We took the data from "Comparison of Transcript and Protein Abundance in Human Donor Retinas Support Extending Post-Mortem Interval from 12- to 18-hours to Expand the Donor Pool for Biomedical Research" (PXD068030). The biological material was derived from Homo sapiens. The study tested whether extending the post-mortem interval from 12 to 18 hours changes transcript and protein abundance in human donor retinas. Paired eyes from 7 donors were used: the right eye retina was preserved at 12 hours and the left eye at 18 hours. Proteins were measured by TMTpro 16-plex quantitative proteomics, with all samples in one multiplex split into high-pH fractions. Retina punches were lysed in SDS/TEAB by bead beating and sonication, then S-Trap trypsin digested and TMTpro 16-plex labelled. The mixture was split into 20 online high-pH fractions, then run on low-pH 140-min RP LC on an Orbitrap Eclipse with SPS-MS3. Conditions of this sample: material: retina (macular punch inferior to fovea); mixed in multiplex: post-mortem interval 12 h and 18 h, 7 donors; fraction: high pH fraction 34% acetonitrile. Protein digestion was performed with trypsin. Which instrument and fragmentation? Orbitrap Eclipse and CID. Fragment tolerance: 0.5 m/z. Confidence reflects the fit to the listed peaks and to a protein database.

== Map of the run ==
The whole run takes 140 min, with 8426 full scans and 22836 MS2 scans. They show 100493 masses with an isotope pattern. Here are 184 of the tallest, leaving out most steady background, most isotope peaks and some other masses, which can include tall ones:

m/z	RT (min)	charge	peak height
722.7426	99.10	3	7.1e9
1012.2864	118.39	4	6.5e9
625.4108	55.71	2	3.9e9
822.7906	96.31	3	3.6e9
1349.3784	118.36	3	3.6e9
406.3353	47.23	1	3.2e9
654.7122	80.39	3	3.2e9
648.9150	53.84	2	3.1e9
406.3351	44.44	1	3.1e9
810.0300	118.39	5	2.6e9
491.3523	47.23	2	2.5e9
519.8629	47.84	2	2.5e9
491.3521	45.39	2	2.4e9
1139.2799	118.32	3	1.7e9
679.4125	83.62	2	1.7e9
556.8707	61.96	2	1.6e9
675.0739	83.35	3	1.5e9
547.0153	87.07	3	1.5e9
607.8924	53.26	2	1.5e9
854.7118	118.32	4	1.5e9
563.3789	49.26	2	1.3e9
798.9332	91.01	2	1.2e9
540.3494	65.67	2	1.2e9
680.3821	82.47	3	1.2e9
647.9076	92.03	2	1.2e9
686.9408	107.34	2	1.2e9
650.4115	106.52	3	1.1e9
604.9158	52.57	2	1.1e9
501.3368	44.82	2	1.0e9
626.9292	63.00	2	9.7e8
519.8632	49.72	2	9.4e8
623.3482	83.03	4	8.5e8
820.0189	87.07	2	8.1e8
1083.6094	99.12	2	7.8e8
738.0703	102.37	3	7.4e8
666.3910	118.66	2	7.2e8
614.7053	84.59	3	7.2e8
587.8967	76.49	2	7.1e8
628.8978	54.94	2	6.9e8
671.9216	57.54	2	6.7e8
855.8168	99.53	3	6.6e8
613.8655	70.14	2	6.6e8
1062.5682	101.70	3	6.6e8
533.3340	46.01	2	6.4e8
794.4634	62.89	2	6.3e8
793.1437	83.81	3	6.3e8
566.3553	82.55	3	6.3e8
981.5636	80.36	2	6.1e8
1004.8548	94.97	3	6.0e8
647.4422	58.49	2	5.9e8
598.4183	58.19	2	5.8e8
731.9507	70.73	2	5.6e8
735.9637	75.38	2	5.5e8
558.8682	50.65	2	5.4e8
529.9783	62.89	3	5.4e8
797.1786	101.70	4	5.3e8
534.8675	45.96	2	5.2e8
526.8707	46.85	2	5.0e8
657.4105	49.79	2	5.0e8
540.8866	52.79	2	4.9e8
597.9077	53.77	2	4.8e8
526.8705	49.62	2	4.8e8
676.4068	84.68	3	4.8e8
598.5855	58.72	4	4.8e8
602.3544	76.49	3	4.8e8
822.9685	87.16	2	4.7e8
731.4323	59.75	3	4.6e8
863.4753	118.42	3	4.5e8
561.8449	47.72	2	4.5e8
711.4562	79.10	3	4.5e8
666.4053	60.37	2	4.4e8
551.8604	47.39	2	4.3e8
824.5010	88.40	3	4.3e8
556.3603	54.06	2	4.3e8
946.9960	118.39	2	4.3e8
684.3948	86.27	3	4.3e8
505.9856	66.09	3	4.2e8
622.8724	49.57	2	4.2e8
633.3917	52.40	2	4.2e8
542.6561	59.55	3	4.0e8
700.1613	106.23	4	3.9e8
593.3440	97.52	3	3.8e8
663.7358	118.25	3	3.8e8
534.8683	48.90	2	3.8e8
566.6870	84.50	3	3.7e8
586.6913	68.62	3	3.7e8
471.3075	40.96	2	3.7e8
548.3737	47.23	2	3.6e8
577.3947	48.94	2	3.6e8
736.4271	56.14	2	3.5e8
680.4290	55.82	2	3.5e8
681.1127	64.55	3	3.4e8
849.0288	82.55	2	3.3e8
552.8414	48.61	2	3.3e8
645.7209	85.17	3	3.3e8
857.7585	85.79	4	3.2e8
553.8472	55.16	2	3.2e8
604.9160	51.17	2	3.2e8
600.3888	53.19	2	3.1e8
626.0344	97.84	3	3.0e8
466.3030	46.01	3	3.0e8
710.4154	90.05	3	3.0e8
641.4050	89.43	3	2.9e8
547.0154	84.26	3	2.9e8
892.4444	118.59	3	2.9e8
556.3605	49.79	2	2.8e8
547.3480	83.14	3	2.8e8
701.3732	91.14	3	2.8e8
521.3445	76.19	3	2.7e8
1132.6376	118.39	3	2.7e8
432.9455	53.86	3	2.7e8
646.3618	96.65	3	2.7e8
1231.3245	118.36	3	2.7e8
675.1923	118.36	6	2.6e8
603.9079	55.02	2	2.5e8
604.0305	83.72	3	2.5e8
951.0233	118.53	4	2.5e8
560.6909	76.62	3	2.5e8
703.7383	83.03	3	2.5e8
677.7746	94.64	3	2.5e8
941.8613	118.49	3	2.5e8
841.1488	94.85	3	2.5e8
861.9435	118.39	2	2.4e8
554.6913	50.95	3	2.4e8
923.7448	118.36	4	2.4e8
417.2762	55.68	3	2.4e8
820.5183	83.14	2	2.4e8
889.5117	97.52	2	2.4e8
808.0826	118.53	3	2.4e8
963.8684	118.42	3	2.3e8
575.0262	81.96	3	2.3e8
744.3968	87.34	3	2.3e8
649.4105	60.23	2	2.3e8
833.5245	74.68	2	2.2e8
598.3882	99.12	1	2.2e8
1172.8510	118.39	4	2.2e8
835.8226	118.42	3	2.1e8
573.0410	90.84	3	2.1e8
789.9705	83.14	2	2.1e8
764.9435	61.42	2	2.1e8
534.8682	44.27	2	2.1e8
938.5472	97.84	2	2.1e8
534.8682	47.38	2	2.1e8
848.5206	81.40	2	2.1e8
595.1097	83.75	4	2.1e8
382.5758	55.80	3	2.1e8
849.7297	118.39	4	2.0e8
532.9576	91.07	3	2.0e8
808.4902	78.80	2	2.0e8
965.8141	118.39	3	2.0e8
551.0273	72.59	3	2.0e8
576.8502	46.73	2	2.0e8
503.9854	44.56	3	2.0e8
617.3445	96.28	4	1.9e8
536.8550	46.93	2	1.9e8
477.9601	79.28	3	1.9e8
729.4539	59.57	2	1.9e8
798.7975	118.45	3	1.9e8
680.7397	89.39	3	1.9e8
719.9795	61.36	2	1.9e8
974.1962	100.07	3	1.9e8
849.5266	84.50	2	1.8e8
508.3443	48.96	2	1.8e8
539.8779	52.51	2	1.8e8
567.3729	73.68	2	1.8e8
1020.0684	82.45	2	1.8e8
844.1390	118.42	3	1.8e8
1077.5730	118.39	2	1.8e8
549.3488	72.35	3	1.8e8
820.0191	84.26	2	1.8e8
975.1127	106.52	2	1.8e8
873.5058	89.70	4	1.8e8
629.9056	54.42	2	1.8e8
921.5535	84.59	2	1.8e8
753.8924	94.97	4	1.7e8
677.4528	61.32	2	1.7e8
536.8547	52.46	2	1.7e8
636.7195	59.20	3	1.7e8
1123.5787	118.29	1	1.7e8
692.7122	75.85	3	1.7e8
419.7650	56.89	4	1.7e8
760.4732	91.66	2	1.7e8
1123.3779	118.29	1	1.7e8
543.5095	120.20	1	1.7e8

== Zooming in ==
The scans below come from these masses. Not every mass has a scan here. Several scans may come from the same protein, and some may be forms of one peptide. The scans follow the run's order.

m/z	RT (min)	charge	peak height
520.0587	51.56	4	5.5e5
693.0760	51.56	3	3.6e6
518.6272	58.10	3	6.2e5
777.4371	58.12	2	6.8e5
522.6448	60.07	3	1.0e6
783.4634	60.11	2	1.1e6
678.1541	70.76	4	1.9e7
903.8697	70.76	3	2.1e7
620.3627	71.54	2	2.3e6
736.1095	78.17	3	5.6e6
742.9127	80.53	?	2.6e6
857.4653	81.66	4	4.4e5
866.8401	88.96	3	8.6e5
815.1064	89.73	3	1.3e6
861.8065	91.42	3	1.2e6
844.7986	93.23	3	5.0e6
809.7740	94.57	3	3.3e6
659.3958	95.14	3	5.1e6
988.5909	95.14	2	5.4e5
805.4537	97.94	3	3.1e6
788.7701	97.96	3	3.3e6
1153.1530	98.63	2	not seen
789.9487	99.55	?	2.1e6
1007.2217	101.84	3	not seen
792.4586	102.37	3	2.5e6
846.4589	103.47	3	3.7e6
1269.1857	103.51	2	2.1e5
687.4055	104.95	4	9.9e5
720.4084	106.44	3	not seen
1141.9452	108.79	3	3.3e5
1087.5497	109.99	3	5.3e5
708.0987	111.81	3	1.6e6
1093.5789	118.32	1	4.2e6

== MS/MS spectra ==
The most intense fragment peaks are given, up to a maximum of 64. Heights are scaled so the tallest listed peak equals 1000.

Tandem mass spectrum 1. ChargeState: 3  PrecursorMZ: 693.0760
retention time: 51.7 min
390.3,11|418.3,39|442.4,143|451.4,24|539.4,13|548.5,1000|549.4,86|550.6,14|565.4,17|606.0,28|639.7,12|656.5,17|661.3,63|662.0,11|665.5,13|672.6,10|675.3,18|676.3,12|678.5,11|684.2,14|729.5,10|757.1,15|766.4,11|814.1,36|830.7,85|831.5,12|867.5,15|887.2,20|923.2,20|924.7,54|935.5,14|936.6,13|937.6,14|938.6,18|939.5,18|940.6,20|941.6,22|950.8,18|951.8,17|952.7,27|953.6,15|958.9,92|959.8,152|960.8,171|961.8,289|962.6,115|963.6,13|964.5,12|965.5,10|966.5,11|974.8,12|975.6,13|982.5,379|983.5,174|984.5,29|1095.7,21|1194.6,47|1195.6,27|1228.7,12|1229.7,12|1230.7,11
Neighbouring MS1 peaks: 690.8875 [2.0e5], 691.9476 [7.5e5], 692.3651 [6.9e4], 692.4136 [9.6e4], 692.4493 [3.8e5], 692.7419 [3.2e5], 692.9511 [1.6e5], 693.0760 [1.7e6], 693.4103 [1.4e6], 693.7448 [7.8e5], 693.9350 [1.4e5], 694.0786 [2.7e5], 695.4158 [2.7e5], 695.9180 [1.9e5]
Sequences that fit:
1. (+304.21)-IFSNTDPDK(+304.21)K(+304.21) (almost certain)
Source protein: Endoribonuclease LACTB2 (LACTB2, Q53H82)
Marked peaks: 548.5 = y4^2; 982.5 = b6; 983.5 = b6+i; 442.4 = y2^2; 830.7 = y9^2; 1194.6 = b8; 418.3 = b1; 814.1 = b9^2; 606.0 = y5^2; 1195.6 = b8+i; 451.4 = y1; 1095.7 = y4

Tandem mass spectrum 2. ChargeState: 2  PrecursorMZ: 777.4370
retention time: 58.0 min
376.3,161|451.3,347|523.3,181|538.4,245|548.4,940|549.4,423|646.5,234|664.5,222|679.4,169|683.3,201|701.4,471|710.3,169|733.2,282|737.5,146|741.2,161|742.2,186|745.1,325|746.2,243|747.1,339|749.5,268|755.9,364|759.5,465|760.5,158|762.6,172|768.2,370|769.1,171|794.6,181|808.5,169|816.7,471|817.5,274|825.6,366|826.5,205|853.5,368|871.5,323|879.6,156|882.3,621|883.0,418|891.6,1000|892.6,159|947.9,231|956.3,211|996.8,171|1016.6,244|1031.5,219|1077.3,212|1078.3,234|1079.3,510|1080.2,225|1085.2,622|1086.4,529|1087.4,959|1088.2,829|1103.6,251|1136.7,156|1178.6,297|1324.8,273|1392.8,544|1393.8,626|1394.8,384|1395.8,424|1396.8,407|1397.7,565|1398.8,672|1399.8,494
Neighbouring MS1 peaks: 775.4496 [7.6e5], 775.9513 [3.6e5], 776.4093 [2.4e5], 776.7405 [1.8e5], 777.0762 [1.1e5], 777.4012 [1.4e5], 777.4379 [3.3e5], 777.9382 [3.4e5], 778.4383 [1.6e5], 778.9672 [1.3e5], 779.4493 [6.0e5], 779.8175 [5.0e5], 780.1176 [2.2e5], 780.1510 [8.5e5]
Sequences that fit:
1. (+304.21)-AFC(+57.02)GIYSK(+304.21) (highly likely)
Source protein: DDB1- and CUL4-associated factor 11 (DCAF11, Q8TEB1)
Marked peaks: 701.4 = y3; 768.2 = prec-H2O^2; 853.5 = b5; 451.3 = y1; 871.5 = y5; 1178.6 = y7; 1103.6 = b7; 538.4 = y2; 1016.6 = b6; 1031.5 = y6; 683.3 = b3; 523.3 = b2; 376.3 = b1

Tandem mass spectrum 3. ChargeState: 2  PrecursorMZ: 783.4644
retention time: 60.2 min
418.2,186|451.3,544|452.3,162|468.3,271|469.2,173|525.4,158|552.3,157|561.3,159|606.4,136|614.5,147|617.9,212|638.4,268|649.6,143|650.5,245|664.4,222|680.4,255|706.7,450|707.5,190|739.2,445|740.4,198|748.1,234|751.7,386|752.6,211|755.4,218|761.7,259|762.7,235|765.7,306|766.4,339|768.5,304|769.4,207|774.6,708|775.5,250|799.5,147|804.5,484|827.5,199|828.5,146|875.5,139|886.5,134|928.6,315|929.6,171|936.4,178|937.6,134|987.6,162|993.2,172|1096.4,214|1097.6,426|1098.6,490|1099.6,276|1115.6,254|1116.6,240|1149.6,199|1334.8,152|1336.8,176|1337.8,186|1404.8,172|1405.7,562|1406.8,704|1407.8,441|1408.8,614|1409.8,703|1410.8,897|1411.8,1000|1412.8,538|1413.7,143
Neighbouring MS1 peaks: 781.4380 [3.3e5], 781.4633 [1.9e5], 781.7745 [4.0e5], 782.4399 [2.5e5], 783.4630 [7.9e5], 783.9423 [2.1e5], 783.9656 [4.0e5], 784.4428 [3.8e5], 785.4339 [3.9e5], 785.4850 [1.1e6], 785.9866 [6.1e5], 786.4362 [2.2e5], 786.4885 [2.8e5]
Sequences that fit:
1. (+304.21)-YGLTFTQK(+304.21) (almost certain)
Source protein: Non-selective voltage-gated ion channel VDAC3 (VDAC3, Q9Y277)
Marked peaks: 774.6 = prec-H2O^2; 451.3 = y1; 1098.6 = y7; 1097.6 = b7-H2O; 928.6 = y5; 1099.6 = y7+i; 468.3 = b1; 638.4 = b3; 680.4 = y3; 1115.6 = b7; 827.5 = y4; 929.6 = y5+i; 987.6 = b6; 452.3 = y1+i; 561.3 = y2-H2O; 525.4 = b2; 886.5 = b5

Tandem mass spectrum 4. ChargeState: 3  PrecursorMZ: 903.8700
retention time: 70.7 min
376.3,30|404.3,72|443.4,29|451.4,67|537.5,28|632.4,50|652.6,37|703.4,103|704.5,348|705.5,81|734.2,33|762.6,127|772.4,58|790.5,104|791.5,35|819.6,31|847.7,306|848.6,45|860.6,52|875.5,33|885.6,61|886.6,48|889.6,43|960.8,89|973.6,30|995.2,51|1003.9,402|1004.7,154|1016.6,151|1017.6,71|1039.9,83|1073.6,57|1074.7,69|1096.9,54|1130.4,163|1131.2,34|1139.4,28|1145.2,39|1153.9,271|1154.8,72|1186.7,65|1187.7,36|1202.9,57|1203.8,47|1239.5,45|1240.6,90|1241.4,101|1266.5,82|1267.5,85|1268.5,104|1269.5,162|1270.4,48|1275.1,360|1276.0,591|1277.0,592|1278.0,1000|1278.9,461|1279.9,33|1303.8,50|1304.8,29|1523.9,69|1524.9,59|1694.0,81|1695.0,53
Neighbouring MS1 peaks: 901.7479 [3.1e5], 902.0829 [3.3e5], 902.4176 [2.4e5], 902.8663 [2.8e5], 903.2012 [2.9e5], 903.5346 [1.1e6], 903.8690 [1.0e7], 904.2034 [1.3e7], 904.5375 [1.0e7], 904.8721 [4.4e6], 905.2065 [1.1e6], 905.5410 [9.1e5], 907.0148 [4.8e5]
Sequences that fit:
1. (+304.21)-VNNASLIGLGYTQTLRPGVK(+304.21) (almost certain)
Source protein: Non-selective voltage-gated ion channel VDAC3 (VDAC3, Q9Y277)
Marked peaks: 1003.9 = b16^2 or y16^2; 704.5 = y4; 847.7 = y13^2; 1153.9 = y19^2; 1130.4 = b19^2; 1016.6 = b7; 762.6 = y11^2; 790.5 = b5; 703.4 = b4; 960.8 = y15^2; 1039.9 = y17^2; 705.5 = y4+i; 1694.0 = y13; 404.3 = b1; 1017.6 = b7+i; 1074.7 = y7; 1523.9 = y11; 451.4 = y1; 1186.7 = b9; 885.6 = b6-H2O; 1524.9 = y11+i; 772.4 = b5-H2O; 1073.6 = b8; 1202.9 = y8; 1096.9 = y18^2; 1695.0 = y13+i; 860.6 = y5; 1303.8 = y9; 632.4 = b3; 1203.8 = y8+i; 652.6 = y9^2; 1187.7 = b9+i; 791.5 = b5+i; 734.2 = y10^2; 875.5 = a6; 973.6 = y6; 376.3 = a1; 1304.8 = y9+i

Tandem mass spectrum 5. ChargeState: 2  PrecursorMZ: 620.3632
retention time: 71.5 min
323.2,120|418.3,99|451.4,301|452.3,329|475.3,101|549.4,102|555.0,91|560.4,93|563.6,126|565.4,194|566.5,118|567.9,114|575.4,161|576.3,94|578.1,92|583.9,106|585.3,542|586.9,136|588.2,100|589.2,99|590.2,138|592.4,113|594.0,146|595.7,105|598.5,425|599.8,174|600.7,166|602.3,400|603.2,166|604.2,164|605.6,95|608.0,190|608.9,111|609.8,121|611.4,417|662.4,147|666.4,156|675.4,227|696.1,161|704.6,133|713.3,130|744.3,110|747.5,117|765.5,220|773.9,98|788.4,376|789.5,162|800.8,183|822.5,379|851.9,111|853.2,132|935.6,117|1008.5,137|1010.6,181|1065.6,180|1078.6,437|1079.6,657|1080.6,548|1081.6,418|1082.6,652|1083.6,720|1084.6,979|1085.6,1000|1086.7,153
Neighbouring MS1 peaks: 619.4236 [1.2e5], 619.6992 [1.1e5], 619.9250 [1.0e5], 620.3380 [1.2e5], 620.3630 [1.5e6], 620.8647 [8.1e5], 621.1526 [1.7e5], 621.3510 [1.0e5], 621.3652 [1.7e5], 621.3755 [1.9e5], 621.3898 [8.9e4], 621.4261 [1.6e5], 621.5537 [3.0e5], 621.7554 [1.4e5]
Sequences that fit:
1. (+304.21)-FITVGWGR (highly likely)
Source protein: Elongator complex protein 1 (ELP1, O95163)
Marked peaks: 611.4 = prec-H2O^2; 822.5 = b5; 788.4 = y7; 452.3 = b1; 675.4 = y6; 765.5 = b4; 565.4 = b2; 1065.6 = b7; 789.5 = y7+i; 666.4 = b3; 1008.5 = b6; 747.5 = b4-H2O; 475.3 = y4; 418.3 = y3

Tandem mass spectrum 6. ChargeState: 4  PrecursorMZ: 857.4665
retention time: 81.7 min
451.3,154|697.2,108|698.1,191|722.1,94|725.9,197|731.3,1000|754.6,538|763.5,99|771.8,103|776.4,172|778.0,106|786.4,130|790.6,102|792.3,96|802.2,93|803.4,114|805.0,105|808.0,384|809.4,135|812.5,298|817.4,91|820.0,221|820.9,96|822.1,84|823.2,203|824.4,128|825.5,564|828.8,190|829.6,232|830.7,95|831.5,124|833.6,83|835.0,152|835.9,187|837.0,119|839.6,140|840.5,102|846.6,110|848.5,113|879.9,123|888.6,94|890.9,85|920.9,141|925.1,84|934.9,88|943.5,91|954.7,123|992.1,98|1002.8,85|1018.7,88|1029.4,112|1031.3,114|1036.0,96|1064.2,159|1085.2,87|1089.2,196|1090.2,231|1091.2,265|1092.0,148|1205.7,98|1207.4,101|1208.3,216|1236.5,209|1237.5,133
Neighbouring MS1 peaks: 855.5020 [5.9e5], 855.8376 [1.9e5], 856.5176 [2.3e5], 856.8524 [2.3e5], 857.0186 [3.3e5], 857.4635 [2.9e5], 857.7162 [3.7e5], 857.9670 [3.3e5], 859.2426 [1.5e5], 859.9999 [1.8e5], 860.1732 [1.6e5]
Sequences that fit: unassigned

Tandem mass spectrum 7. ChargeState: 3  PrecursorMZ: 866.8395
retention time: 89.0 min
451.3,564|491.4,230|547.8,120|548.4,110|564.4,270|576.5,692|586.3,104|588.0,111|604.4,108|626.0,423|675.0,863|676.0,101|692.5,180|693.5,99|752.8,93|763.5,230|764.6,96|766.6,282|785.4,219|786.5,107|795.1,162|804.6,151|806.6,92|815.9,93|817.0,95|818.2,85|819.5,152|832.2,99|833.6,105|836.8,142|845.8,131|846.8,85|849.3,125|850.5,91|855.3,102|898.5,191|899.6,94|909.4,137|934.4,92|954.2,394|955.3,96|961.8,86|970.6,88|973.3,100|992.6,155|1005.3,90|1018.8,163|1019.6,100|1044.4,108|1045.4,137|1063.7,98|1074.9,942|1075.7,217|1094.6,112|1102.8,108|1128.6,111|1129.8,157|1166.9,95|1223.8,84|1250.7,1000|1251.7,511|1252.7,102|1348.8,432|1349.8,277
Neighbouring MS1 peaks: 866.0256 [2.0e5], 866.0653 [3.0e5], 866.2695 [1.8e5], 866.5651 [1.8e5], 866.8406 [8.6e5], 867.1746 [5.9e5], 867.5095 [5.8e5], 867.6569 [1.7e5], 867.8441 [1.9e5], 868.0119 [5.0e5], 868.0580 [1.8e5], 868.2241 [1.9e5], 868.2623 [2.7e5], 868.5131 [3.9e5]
Sequences that fit:
1. (+304.21)-TALYDLLGVPSTATQAQIK(+304.21) (almost certain)
Source protein: DnaJ homolog subfamily C member 30, mitochondrial (DNAJC30, Q96LL9)
Marked peaks: 1250.7 = b9; 1074.9 = b18^2; 675.0 = y10^2; 576.5 = b8^2; 451.3 = y1; 1348.8 = y10; 626.0 = b9^2; 954.2 = b16^2; 1349.8 = y10+i; 564.4 = y2; 763.5 = y4; 692.5 = y3; 795.1 = b13-H2O^2; 992.6 = y6; 1094.6 = b7; 693.5 = y3+i; 1063.7 = y7; 764.6 = y4+i; 1005.3 = y16^2

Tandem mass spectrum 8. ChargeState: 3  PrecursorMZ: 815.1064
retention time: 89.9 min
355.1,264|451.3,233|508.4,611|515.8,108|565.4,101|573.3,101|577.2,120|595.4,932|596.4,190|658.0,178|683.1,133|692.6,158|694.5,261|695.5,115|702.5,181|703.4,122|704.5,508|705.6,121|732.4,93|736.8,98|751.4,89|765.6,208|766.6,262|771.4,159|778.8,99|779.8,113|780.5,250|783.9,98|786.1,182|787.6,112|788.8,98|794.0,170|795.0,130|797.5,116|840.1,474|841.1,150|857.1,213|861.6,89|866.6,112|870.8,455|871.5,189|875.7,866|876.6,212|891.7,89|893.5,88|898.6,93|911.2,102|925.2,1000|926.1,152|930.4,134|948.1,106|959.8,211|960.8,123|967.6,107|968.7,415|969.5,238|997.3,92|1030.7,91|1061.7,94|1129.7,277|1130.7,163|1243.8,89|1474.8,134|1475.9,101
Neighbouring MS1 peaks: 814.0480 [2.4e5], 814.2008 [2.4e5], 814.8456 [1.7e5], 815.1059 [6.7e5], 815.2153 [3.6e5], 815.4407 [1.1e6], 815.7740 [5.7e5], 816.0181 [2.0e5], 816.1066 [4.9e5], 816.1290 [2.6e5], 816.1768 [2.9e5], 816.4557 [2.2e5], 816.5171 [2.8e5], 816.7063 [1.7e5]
Sequences that fit:
1. (+304.21)-LGPVDMLVNC(+57.02)AGM(+15.99)AVSGK(+304.21) (almost certain)
Source protein: 3-ketodihydrosphingosine reductase (KDSR, Q06136)
Marked peaks: 925.2 = b15^2; 595.4 = y3; 875.7 = b14^2; 508.4 = y2; 840.1 = b13^2; 968.7 = b16^2; 1129.7 = b8; 766.6 = b12^2; 694.5 = y4; 969.5 = y7; 451.3 = y1; 765.6 = y5; 596.4 = y3+i; 702.5 = b10^2; 658.0 = y10^2; 1130.7 = b8+i; 1474.8 = b11; 695.5 = y4+i; 866.6 = b14-H2O^2; 1475.9 = b11+i; 997.3 = b17^2; 1030.7 = b7; 1243.8 = b9

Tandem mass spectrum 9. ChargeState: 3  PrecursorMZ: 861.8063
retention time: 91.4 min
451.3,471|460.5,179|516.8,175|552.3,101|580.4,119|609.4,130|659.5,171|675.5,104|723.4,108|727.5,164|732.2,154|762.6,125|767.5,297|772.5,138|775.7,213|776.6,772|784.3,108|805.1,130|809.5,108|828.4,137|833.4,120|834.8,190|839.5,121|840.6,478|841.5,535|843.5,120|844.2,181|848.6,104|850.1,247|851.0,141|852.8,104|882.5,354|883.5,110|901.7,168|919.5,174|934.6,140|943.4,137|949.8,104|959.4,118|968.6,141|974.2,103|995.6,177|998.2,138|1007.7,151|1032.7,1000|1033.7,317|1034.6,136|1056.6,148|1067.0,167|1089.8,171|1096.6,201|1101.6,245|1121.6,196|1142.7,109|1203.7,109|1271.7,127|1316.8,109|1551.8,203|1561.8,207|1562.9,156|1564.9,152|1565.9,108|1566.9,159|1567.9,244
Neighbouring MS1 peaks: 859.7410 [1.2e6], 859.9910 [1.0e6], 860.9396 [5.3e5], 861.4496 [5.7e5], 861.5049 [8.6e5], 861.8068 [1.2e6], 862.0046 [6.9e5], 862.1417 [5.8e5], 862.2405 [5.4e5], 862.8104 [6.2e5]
Sequences that fit:
1. (+304.21)-SPGIIFIPGYLSYM(+15.99)N(+0.98)GTK(+304.21) (more likely than not)
Source protein: Palmitoyl-protein thioesterase ABHD10, mitochondrial (ABHD10, Q9NUJ1), if the peptide is right
Marked peaks: 1032.7 = b7; 776.6 = y11^2; 451.3 = y1; 1033.7 = b7+i; 775.7 = b12^2; 1551.8 = y11; 1096.6 = y17^2; 1121.6 = y7; 919.5 = b6; 659.5 = b4; 732.2 = b11^2; 1007.7 = b16-H2O^2; 772.5 = b5; 1034.6 = y6; 609.4 = y3; 675.5 = b10^2; 552.3 = y2

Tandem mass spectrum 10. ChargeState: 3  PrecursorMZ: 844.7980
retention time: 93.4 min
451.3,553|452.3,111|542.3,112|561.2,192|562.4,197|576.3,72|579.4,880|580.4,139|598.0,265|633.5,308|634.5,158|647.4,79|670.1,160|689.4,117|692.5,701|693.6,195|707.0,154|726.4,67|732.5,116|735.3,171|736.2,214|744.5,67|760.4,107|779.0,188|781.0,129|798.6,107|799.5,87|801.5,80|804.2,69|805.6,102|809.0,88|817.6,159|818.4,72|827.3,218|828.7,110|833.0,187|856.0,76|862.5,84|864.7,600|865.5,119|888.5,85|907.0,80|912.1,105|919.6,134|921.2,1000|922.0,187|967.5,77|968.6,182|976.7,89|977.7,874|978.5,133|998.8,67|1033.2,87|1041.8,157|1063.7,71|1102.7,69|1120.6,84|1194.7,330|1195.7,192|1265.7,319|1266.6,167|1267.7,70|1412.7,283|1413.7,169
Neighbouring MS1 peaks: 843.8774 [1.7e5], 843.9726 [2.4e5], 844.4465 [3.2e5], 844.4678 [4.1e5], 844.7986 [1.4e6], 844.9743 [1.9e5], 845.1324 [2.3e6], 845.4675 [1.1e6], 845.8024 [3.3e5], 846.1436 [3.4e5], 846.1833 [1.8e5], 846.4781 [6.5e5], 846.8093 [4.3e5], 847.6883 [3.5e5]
Sequences that fit:
1. (+304.21)-M(+15.99)WSIENIAFGSGGGLLQK(+304.21) (almost certain)
Source protein: Nicotinamide phosphoribosyltransferase (NAMPT, P43490)
Marked peaks: 921.2 = b15^2; 579.4 = y2; 977.7 = b16^2; 692.5 = y3; 864.7 = b14^2; 451.3 = y1; 1194.7 = b7; 1265.7 = b8; 633.5 = b8^2; 1412.7 = b9; 562.4 = y2-NH3; 693.6 = y3+i; 561.2 = y9^2; 1195.7 = b7+i; 779.0 = b11^2; 968.6 = b16-H2O^2; 735.3 = b10^2; 1413.7 = b9+i; 1266.6 = b8+i; 670.1 = y11^2; 1041.8 = b17^2; 707.0 = b9^2; 580.4 = y2+i; 919.6 = y6; 798.6 = b12-H2O^2; 912.1 = b15-H2O^2; 805.6 = y4; 976.7 = y7; 1120.6 = y9; 862.5 = y5; 967.5 = b5; 1063.7 = y8; 1102.7 = y9-H2O

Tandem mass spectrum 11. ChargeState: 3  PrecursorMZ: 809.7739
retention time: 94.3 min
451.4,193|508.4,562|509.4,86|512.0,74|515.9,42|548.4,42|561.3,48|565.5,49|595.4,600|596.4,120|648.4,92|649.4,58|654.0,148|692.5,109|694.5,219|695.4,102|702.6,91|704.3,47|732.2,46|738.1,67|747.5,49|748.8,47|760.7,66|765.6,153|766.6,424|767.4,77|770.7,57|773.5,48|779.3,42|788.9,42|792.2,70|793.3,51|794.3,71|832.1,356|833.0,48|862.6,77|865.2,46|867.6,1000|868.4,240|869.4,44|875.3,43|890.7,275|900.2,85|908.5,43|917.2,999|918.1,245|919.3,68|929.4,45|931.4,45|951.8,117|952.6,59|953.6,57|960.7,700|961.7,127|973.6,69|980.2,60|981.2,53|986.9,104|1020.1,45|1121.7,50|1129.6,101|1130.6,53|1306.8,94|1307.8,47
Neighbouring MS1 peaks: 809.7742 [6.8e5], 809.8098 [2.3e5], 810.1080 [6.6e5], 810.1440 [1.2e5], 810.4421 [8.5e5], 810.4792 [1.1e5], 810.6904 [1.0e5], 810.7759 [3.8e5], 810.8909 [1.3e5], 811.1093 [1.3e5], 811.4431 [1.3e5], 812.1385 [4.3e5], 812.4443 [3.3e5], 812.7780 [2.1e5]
Compared with scan 8, the neutral mass is about 16.00 Da lighter. Shared peaks include that scan's b8, b10^2, b12^2, y1, y2, y3, y4 and y5. Moved by the same mass, divided by the ion's charge: that scan's b13^2 to 832.1, b14^2 to 867.6, b15^2 to 917.2, b16^2 to 960.7.
Sequences that fit:
1. (+304.21)-LGPVDMLVNC(+57.02)AGMAVSGK(+304.21) (highly likely)
Source protein: 3-ketodihydrosphingosine reductase (KDSR, Q06136)
Marked peaks: 867.6 = b14^2; 917.2 = b15^2; 960.7 = b16^2; 595.4 = y3; 508.4 = y2; 766.6 = b12^2; 832.1 = b13^2; 694.5 = y4; 451.4 = y1; 765.6 = y5; 596.4 = y3+i; 951.8 = b16-H2O^2; 695.4 = y4+i; 1129.6 = b8; 702.6 = b10^2; 509.4 = y2+i; 1130.6 = b8+i

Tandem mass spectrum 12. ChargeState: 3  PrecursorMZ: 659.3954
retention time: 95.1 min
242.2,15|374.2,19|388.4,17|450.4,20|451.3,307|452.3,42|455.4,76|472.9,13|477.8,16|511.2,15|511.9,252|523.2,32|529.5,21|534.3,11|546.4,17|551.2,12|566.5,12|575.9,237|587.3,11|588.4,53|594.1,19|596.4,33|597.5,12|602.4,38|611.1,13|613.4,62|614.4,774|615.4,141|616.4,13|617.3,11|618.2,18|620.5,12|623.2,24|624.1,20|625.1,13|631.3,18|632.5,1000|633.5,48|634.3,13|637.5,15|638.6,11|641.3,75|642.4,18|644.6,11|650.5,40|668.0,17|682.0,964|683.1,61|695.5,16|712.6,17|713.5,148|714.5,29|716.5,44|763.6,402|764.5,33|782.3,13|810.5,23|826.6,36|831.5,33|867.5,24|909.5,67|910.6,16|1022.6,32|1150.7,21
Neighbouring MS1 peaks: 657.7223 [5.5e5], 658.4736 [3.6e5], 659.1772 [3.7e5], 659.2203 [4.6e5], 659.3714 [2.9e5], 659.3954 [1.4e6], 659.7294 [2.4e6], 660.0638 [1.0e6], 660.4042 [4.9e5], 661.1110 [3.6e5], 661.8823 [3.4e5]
Sequences that fit:
1. (+304.21)-YVDQVLQLVYK(+304.21) (almost certain)
Source protein: Cation-independent mannose-6-phosphate receptor (IGF2R, P11717)
Marked peaks: 632.5 = b8^2; 682.0 = b9^2; 614.4 = y2; 763.6 = b10^2; 451.3 = y1; 511.9 = b6^2; 575.9 = b7^2; 713.5 = y3; 615.4 = y2+i; 455.4 = b5^2; 909.5 = b5; 452.3 = y1+i; 826.6 = y4; 596.4 = y2-H2O; 1022.6 = b6; 714.5 = y3+i; 810.5 = b4; 1150.7 = b7; 910.6 = b5+i; 597.5 = y2-H2O+i

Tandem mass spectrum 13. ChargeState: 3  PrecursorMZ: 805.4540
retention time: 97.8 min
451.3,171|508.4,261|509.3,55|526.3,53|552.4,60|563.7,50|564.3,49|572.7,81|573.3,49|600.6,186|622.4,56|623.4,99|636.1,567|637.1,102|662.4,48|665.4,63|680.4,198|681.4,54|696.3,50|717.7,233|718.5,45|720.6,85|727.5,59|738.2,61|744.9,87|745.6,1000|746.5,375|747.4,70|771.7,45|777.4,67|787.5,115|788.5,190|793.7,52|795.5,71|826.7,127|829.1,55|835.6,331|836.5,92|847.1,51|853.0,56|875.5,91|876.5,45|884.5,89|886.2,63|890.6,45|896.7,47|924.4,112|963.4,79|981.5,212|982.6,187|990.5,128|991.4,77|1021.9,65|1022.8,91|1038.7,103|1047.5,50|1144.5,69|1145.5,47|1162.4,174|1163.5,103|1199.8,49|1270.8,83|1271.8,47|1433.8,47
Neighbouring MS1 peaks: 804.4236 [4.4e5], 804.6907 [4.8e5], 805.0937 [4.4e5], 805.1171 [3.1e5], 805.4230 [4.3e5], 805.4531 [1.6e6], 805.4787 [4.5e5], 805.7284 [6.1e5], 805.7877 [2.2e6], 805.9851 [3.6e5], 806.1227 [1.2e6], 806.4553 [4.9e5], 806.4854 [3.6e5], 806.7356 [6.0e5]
Sequences that fit:
1. (+304.21)-IITIPPFLAYGEDGDGK(+304.21) (almost certain)
Source protein: Peptidyl-prolyl cis-trans isomerase FKBP9 (FKBP9, O95302)
Marked peaks: 745.6 = b4; 636.1 = b9^2; 746.5 = b4+i; 835.6 = y13^2; 508.4 = y2; 717.7 = b10^2; 981.5 = y7; 680.4 = y4; 600.6 = b8^2; 451.3 = y1; 826.7 = y13-H2O^2; 924.4 = y6; 623.4 = y3; 1270.8 = b9; 572.7 = y8^2; 963.4 = y7-H2O; 795.5 = y5; 1144.5 = y8; 777.4 = y5-H2O; 727.5 = b4-H2O; 509.3 = y2+i; 681.4 = y4+i; 1199.8 = b8; 662.4 = y4-H2O; 1433.8 = b10; 1145.5 = y8+i; 896.7 = b14^2; 1271.8 = b9+i

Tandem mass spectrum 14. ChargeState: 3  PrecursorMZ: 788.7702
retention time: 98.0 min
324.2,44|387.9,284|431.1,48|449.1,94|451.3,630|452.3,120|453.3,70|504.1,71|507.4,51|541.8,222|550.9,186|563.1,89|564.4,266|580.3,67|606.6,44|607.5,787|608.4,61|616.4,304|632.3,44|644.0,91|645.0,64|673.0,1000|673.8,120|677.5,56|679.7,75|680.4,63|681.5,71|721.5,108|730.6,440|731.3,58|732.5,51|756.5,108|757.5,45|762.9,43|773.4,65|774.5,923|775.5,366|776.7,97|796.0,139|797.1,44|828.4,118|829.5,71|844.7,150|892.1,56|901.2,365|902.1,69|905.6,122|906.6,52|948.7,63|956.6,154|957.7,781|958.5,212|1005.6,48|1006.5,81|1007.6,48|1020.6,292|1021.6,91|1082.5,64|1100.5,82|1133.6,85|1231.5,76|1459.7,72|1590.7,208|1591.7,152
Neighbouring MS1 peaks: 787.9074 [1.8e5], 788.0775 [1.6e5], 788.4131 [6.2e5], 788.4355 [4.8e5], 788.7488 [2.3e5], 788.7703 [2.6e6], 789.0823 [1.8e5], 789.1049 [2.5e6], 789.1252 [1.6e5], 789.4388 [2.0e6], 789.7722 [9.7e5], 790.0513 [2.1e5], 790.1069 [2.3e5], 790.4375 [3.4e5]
Sequences that fit:
1. (+304.21)-GAFTFQGSMIDMPLLK(+304.21) (almost certain)
Source protein: Citramalyl-CoA lyase, mitochondrial (CLYBL, Q8N0X4)
Marked peaks: 673.0 = b10^2; 774.5 = y4; 607.5 = b9-H2O^2; 957.7 = b15^2; 451.3 = y1; 730.6 = b11^2; 775.5 = y4+i; 901.2 = b14^2; 616.4 = b9^2; 1020.6 = y6; 387.9 = y4^2; 564.4 = y2; 541.8 = b8-H2O^2; 1590.7 = b12; 550.9 = b8^2; 956.6 = b6; 1591.7 = b12+i; 844.7 = b13^2; 796.0 = b12^2; 905.6 = y5; 452.3 = y1+i; 828.4 = b5; 721.5 = b11-H2O^2; 756.5 = y4-H2O; 1021.6 = y6+i; 1133.6 = y7; 1100.5 = b8; 1231.5 = b9; 1459.7 = b11; 829.5 = b5+i; 681.5 = b4; 580.3 = b3; 1082.5 = b8-H2O; 892.1 = b14-H2O^2; 677.5 = y3; 906.6 = y5+i

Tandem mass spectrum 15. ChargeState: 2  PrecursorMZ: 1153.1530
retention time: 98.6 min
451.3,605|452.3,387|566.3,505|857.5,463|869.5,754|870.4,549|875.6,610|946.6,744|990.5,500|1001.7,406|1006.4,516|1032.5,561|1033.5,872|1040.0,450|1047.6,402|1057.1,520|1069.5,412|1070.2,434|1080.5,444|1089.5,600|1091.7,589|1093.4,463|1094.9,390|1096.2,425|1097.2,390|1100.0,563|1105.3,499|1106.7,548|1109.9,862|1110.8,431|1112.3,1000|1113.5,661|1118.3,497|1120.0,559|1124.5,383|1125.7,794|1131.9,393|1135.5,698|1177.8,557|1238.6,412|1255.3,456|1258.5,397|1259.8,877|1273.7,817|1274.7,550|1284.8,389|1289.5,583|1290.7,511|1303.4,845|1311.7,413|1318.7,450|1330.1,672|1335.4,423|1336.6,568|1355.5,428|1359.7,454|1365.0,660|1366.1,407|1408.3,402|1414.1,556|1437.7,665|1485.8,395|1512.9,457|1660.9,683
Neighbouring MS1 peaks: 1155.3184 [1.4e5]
Sequences that fit:
1. (+304.21)-DLITQATLLYTMADK(+304.21) (almost certain)
Source protein: RNA polymerase-associated protein CTR9 homolog (CTR9, Q6PD62)
Marked peaks: 869.5 = y5; 946.6 = b6; 875.6 = b5; 451.3 = y1; 1032.5 = y6; 566.3 = y2; 1359.7 = y9; 1047.6 = b7

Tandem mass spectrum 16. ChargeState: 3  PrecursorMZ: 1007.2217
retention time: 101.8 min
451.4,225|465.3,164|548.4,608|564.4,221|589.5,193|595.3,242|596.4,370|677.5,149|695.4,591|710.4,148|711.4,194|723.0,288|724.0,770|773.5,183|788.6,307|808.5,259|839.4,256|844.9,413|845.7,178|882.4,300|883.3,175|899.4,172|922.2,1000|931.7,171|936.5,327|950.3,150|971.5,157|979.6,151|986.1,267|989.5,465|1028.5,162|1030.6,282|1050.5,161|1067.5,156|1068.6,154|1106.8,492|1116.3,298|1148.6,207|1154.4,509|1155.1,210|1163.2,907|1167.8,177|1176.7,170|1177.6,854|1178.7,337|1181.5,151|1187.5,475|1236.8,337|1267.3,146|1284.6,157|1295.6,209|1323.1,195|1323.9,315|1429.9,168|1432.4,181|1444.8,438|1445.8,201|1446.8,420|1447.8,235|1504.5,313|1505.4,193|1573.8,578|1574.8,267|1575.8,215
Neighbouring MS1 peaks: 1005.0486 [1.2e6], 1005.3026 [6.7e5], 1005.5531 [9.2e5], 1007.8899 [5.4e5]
Sequences that fit:
1. (+304.21)-NQLIEQFPGIEPWLNQIM(+15.99)PK(+304.21) (almost certain)
Source protein: Malignant T-cell-amplified sequence 1 (MCTS1, Q9ULC4)
Marked peaks: 922.2 = y13^2; 1163.2 = b17^2; 1177.6 = b7; 724.0 = y9^2; 548.4 = y2; 695.4 = y3; 1573.8 = b11; 1154.4 = b17-H2O^2; 1106.8 = b16^2; 1444.8 = b10; 1446.8 = y9; 844.9 = y11^2; 1236.8 = b18^2; 1178.7 = b7+i; 936.5 = y5; 788.6 = y10^2; 723.0 = b10^2; 1030.6 = b6; 1574.8 = b11+i; 808.5 = y4; 1447.8 = y9+i; 451.4 = y1; 1445.8 = b10+i; 589.5 = b7^2; 773.5 = b4; 1050.5 = y6

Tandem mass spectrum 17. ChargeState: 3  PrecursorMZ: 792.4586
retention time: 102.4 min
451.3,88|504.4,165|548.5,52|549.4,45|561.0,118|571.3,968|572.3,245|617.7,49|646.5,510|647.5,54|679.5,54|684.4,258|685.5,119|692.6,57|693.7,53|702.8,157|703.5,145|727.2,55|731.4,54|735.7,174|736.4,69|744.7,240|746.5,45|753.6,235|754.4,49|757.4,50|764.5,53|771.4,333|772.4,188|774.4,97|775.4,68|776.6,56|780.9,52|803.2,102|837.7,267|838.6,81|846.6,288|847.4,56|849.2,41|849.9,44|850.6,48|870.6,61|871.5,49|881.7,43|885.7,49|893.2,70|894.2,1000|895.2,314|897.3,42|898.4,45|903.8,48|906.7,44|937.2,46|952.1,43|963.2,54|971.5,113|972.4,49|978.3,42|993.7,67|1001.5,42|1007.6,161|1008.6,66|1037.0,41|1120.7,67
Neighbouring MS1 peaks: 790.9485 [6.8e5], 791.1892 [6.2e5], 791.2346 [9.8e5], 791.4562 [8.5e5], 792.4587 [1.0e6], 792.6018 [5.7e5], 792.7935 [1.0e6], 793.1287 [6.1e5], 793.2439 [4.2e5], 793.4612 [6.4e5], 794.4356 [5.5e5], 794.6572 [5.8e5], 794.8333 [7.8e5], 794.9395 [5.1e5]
Sequences that fit:
1. (+304.21)-ALNAGYILNGLTVSIPGLER (highly likely)
Source protein: Coatomer subunit gamma-1 (COPG1, Q9Y678)
Marked peaks: 894.2 = b15-H2O^2; 571.3 = y5; 646.5 = b10^2; 771.4 = y7; 846.6 = b14^2; 837.7 = b14-H2O^2; 684.4 = y6; 572.3 = y5+i; 744.7 = b12-H2O^2; 753.6 = b12^2; 772.4 = y7+i; 504.4 = b7^2; 1007.6 = b7; 702.8 = b11^2; 685.5 = y6+i; 561.0 = b8^2; 971.5 = y9; 803.2 = b13^2; 1120.7 = b8; 1008.6 = b7+i; 870.6 = y8; 731.4 = b5; 972.4 = y9+i

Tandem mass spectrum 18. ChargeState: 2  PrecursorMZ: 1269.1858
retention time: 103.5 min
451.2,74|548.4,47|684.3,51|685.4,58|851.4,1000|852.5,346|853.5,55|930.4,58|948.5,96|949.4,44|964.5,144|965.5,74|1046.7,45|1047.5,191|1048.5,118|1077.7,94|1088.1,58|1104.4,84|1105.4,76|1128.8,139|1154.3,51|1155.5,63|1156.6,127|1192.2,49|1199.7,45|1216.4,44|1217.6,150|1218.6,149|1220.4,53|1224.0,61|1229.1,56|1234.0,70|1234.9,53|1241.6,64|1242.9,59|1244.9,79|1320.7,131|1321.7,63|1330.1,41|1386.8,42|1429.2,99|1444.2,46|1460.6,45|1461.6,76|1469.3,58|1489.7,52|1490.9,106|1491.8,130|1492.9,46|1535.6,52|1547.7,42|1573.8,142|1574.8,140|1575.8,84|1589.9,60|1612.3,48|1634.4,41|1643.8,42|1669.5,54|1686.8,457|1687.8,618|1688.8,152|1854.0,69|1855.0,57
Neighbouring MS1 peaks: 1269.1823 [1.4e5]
Sequences that fit:
1. (+304.21)-TYDTYVGIGWLIPGMDK(+304.21) (almost certain)
Source protein: Peptidyl-prolyl cis-trans isomerase FKBP9 (FKBP9, O95302)
Marked peaks: 851.4 = y5; 1686.8 = b12; 852.5 = y5+i; 1047.5 = b6; 1217.6 = b8; 964.5 = y6; 1573.8 = b11; 1574.8 = b11+i; 1320.7 = y9; 1048.5 = b6+i; 1490.9 = y11; 948.5 = b5; 1077.7 = y7; 1104.4 = b7; 965.5 = y6+i; 451.2 = y1; 1854.0 = y14; 1321.7 = y9+i; 1589.9 = y12; 930.4 = b5-H2O; 1855.0 = y14+i; 684.3 = b3; 548.4 = y2-H2O; 1199.7 = b8-H2O; 1460.6 = b10; 949.4 = b5+i

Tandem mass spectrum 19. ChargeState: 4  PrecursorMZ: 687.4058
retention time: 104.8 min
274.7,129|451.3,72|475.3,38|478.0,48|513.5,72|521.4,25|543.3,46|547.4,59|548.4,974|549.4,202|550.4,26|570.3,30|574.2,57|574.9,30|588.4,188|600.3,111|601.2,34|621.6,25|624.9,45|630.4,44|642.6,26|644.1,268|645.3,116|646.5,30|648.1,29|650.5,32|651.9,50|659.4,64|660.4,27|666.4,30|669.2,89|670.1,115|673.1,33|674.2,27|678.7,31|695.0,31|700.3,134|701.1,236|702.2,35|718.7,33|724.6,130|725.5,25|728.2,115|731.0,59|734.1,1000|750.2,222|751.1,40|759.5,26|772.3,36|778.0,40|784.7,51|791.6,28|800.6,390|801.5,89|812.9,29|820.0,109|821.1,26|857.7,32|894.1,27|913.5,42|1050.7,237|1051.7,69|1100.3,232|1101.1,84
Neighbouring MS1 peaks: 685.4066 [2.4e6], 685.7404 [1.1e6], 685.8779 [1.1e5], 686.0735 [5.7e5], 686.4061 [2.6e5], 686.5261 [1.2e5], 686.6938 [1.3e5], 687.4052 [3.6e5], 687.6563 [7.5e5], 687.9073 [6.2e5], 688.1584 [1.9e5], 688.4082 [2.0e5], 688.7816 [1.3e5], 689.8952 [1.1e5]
Sequences that fit:
1. (+304.21)-GAVIPVLANFIVTGEEQGVPK(+304.21) (highly likely)
Source protein: Methylmalonyl-CoA mutase, mitochondrial (MMUT, P22033)
Marked peaks: 548.4 = y2; 800.6 = b13^2; 644.1 = b10^2; 1050.7 = b18^2; 1100.3 = b19^2; 750.2 = b12^2; 549.4 = y2+i; 700.3 = b11^2; 274.7 = y2^2; 820.0 = b14-H2O^2; 451.3 = y1; 731.0 = y11^2; 630.4 = y3-NH3

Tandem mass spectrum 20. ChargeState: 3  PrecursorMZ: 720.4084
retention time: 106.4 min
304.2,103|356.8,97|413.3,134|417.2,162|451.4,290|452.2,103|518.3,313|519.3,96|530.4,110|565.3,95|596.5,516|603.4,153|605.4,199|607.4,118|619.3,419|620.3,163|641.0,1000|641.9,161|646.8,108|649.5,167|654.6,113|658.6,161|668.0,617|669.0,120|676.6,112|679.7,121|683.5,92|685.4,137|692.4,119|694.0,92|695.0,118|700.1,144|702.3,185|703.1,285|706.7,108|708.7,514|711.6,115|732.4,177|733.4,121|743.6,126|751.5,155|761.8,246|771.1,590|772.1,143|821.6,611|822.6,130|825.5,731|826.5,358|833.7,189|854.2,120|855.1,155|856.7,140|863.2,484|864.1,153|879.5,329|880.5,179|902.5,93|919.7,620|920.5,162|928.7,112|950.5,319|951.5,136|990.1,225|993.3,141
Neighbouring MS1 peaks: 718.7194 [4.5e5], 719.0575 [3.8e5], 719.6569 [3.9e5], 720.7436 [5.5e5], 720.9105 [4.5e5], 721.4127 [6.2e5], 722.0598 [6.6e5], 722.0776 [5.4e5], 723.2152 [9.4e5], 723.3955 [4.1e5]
Sequences that fit:
1. (+304.21)-M(+15.99)IFIPSSIAFLTTLER (almost certain)
Source protein: Estradiol 17-beta-dehydrogenase 11 (HSD17B11, Q8NBQ5)
Marked peaks: 641.0 = b9^2; 825.5 = b4; 919.7 = b14-H2O^2; 668.0 = y12^2; 821.6 = b12^2; 771.1 = b11^2; 596.5 = b8-H2O^2; 863.2 = b13-H2O^2; 619.3 = y5; 826.5 = b4+i; 879.5 = y7; 950.5 = y8; 518.3 = y4; 605.4 = b8^2; 880.5 = y7+i; 732.4 = y6; 620.3 = y5+i; 417.2 = y3; 993.3 = b15^2; 951.5 = y8+i; 928.7 = b14^2; 304.2 = y2; 519.3 = y4+i; 565.3 = b2

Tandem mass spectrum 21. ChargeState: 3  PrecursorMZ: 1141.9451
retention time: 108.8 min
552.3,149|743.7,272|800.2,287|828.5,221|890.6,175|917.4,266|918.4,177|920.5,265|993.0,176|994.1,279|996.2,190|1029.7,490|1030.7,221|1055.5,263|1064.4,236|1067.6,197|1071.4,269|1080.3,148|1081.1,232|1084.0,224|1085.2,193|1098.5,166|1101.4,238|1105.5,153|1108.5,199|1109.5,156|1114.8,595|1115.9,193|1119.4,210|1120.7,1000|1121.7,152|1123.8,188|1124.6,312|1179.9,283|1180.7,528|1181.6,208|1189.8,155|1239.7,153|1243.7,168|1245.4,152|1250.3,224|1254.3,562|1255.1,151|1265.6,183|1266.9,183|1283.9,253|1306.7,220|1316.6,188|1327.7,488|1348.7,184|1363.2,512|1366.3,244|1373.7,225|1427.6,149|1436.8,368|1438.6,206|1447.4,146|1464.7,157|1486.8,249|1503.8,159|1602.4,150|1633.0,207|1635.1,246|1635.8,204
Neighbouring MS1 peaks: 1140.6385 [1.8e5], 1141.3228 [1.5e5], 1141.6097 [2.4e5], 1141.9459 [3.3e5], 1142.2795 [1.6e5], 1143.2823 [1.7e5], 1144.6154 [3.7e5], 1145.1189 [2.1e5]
Sequences that fit:
1. (+304.21)-ILYLINQGEHLGTTEATEAFFAM(+15.99)TK(+304.21) via the M+1 peak (less likely)
Source protein: Coatomer subunit gamma-1 (COPG1, Q9Y678), if the peptide is right
Marked peaks: 1363.2 = b22^2; 1029.7 = b16^2; 1327.7 = b21^2; 1436.8 = y10; 800.2 = b11^2; 1179.9 = b19^2; 994.1 = b15^2; 743.7 = b10^2; 917.4 = y5; 920.5 = b5; 1486.8 = b24^2; 1064.4 = y6; 828.5 = b12^2; 1348.7 = b9; 918.4 = y5+i; 552.3 = y2; 1080.3 = b17^2

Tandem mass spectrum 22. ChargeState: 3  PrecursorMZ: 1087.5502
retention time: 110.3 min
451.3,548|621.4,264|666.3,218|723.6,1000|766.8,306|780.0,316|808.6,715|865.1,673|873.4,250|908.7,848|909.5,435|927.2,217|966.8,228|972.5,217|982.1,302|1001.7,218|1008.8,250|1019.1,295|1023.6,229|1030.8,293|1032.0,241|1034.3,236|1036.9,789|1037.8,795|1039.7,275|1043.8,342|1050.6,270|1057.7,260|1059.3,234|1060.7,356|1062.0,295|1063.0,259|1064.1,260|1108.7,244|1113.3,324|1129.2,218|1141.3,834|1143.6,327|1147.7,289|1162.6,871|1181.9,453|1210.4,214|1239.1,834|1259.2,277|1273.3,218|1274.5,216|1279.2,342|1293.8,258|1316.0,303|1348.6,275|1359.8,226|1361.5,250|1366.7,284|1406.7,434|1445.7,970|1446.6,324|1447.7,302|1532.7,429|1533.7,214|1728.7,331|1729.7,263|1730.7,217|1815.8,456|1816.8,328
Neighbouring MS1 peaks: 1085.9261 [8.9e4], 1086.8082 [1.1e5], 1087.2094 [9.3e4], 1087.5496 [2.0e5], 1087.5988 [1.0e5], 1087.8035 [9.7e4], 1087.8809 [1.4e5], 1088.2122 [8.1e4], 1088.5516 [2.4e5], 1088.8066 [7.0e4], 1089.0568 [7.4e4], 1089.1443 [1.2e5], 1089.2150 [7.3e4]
Sequences that fit:
1. (+304.21)-MVMPSWFDLM(+15.99)GLSPDAPEDEAGIK(+304.21) (highly likely)
Source protein: Acyl-protein thioesterase 2 (LYPLA2, O95372)
Marked peaks: 1445.7 = y11; 1162.6 = y8; 908.7 = b13^2; 865.1 = b12^2; 451.3 = y1; 1815.8 = b13; 1532.7 = y12; 1728.7 = b12; 1816.8 = b13+i; 1113.3 = y18^2; 1446.6 = y11+i; 766.8 = y12^2; 982.1 = y16^2; 1348.6 = y10; 1039.7 = y17^2; 621.4 = y3; 1729.7 = b12+i; 666.3 = b3; 1533.7 = y12+i

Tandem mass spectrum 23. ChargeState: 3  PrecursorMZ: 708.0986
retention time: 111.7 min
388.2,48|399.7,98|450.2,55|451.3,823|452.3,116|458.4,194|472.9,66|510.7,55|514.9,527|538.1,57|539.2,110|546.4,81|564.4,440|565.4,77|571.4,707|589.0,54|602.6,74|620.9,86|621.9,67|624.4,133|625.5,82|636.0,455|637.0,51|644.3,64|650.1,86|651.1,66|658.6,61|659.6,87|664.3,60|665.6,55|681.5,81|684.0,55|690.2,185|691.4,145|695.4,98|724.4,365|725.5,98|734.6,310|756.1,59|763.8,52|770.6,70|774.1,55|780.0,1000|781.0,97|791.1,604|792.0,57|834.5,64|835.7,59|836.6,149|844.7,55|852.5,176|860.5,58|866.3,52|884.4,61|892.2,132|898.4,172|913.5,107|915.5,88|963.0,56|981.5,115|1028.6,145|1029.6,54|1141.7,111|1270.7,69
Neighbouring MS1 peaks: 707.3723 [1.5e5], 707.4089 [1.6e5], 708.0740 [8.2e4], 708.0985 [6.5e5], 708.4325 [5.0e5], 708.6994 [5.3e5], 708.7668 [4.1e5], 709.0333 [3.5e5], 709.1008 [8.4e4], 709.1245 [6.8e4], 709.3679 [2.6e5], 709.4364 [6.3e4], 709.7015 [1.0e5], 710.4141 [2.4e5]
Sequences that fit:
1. (+304.21)-LLLAEALLEQC(+57.02)LK(+304.21) (almost certain)
Source protein: Tetratricopeptide repeat protein 7A (TTC7A, Q9ULT0)
Marked peaks: 780.0 = b11^2; 451.3 = y1; 571.4 = b8^2; 514.9 = b7^2; 636.0 = b9^2; 564.4 = y2; 724.4 = y3; 458.4 = b6^2; 852.5 = y4; 836.6 = b12^2; 1028.6 = b7; 452.3 = y1+i; 981.5 = y5; 1141.7 = b8; 695.4 = y9-H2O^2; 725.5 = y3+i; 915.5 = b6; 546.4 = y2-H2O; 565.4 = y2+i; 1270.7 = b9; 644.3 = b3; 834.5 = y4-H2O; 1029.6 = b7+i

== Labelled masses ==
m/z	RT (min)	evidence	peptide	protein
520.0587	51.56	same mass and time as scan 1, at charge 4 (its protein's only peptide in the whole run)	(+304.21)-IFSNTDPDK(+304.21)K(+304.21)	LACTB2 (rests on one peptide)
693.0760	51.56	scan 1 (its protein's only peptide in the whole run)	(+304.21)-IFSNTDPDK(+304.21)K(+304.21)	LACTB2 (rests on one peptide)
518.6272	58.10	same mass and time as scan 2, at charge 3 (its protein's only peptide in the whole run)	(+304.21)-AFC(+57.02)GIYSK(+304.21)	DCAF11 (rests on one peptide)
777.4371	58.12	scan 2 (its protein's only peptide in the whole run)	(+304.21)-AFC(+57.02)GIYSK(+304.21)	DCAF11 (rests on one peptide)
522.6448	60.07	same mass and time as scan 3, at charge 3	(+304.21)-YGLTFTQK(+304.21)	VDAC3
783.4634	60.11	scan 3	(+304.21)-YGLTFTQK(+304.21)	VDAC3
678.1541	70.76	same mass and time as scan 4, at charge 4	(+304.21)-VNNASLIGLGYTQTLRPGVK(+304.21)	VDAC3
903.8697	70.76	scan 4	(+304.21)-VNNASLIGLGYTQTLRPGVK(+304.21)	VDAC3
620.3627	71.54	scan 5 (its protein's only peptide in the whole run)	(+304.21)-FITVGWGR	ELP1 (rests on one peptide)
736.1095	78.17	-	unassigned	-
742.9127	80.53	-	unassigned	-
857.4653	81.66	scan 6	unassigned	-
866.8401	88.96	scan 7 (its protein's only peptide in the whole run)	(+304.21)-TALYDLLGVPSTATQAQIK(+304.21)	DNAJC30 (rests on one peptide)
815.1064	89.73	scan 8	(+304.21)-LGPVDMLVNC(+57.02)AGM(+15.99)AVSGK(+304.21)	KDSR
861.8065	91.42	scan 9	(+304.21)-SPGIIFIPGYLSYM(+15.99)N(+0.98)GTK(+304.21) (uncertain)	ABHD10, if the peptide is right
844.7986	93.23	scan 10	(+304.21)-M(+15.99)WSIENIAFGSGGGLLQK(+304.21)	NAMPT
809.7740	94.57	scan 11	(+304.21)-LGPVDMLVNC(+57.02)AGMAVSGK(+304.21)	KDSR
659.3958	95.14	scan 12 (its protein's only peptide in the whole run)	(+304.21)-YVDQVLQLVYK(+304.21)	IGF2R (rests on one peptide)
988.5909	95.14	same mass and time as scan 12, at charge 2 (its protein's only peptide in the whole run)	(+304.21)-YVDQVLQLVYK(+304.21)	IGF2R (rests on one peptide)
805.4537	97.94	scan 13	(+304.21)-IITIPPFLAYGEDGDGK(+304.21)	FKBP9
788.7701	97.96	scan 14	(+304.21)-GAFTFQGSMIDMPLLK(+304.21)	CLYBL
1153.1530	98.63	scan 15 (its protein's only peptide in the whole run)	(+304.21)-DLITQATLLYTMADK(+304.21)	CTR9 (rests on one peptide)
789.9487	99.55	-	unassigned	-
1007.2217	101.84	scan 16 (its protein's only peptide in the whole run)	(+304.21)-NQLIEQFPGIEPWLNQIM(+15.99)PK(+304.21)	MCTS1 (rests on one peptide)
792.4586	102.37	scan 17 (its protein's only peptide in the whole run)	(+304.21)-ALNAGYILNGLTVSIPGLER	COPG1 (rests on one peptide)
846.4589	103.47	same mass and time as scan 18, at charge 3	(+304.21)-TYDTYVGIGWLIPGMDK(+304.21)	FKBP9
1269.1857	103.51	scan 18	(+304.21)-TYDTYVGIGWLIPGMDK(+304.21)	FKBP9
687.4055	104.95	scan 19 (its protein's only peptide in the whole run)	(+304.21)-GAVIPVLANFIVTGEEQGVPK(+304.21)	MMUT (rests on one peptide)
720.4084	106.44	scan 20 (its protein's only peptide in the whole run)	(+304.21)-M(+15.99)IFIPSSIAFLTTLER	HSD17B11 (rests on one peptide)
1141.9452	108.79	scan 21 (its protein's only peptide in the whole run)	(+304.21)-ILYLINQGEHLGTTEATEAFFAM(+15.99)TK(+304.21) via the M+1 peak (only a guess)	COPG1, if the peptide is right (rests on one peptide)
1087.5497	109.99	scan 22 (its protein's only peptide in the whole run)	(+304.21)-MVMPSWFDLM(+15.99)GLSPDAPEDEAGIK(+304.21)	LYPLA2 (rests on one peptide)
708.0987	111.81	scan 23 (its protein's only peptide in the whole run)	(+304.21)-LLLAEALLEQC(+57.02)LK(+304.21)	TTC7A (rests on one peptide)
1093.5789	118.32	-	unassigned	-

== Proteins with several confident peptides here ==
- Scans 3 and 4: 2 peptides of Non-selective voltage-gated ion channel VDAC3 (VDAC3, Q9Y277). These scans cover residues 67-74 and 237-256 of its 283 residues.
- Scans 13 and 18: 2 peptides of Peptidyl-prolyl cis-trans isomerase FKBP9 (FKBP9, O95302). These scans cover residues 192-208 and 220-236 of its 570 residues.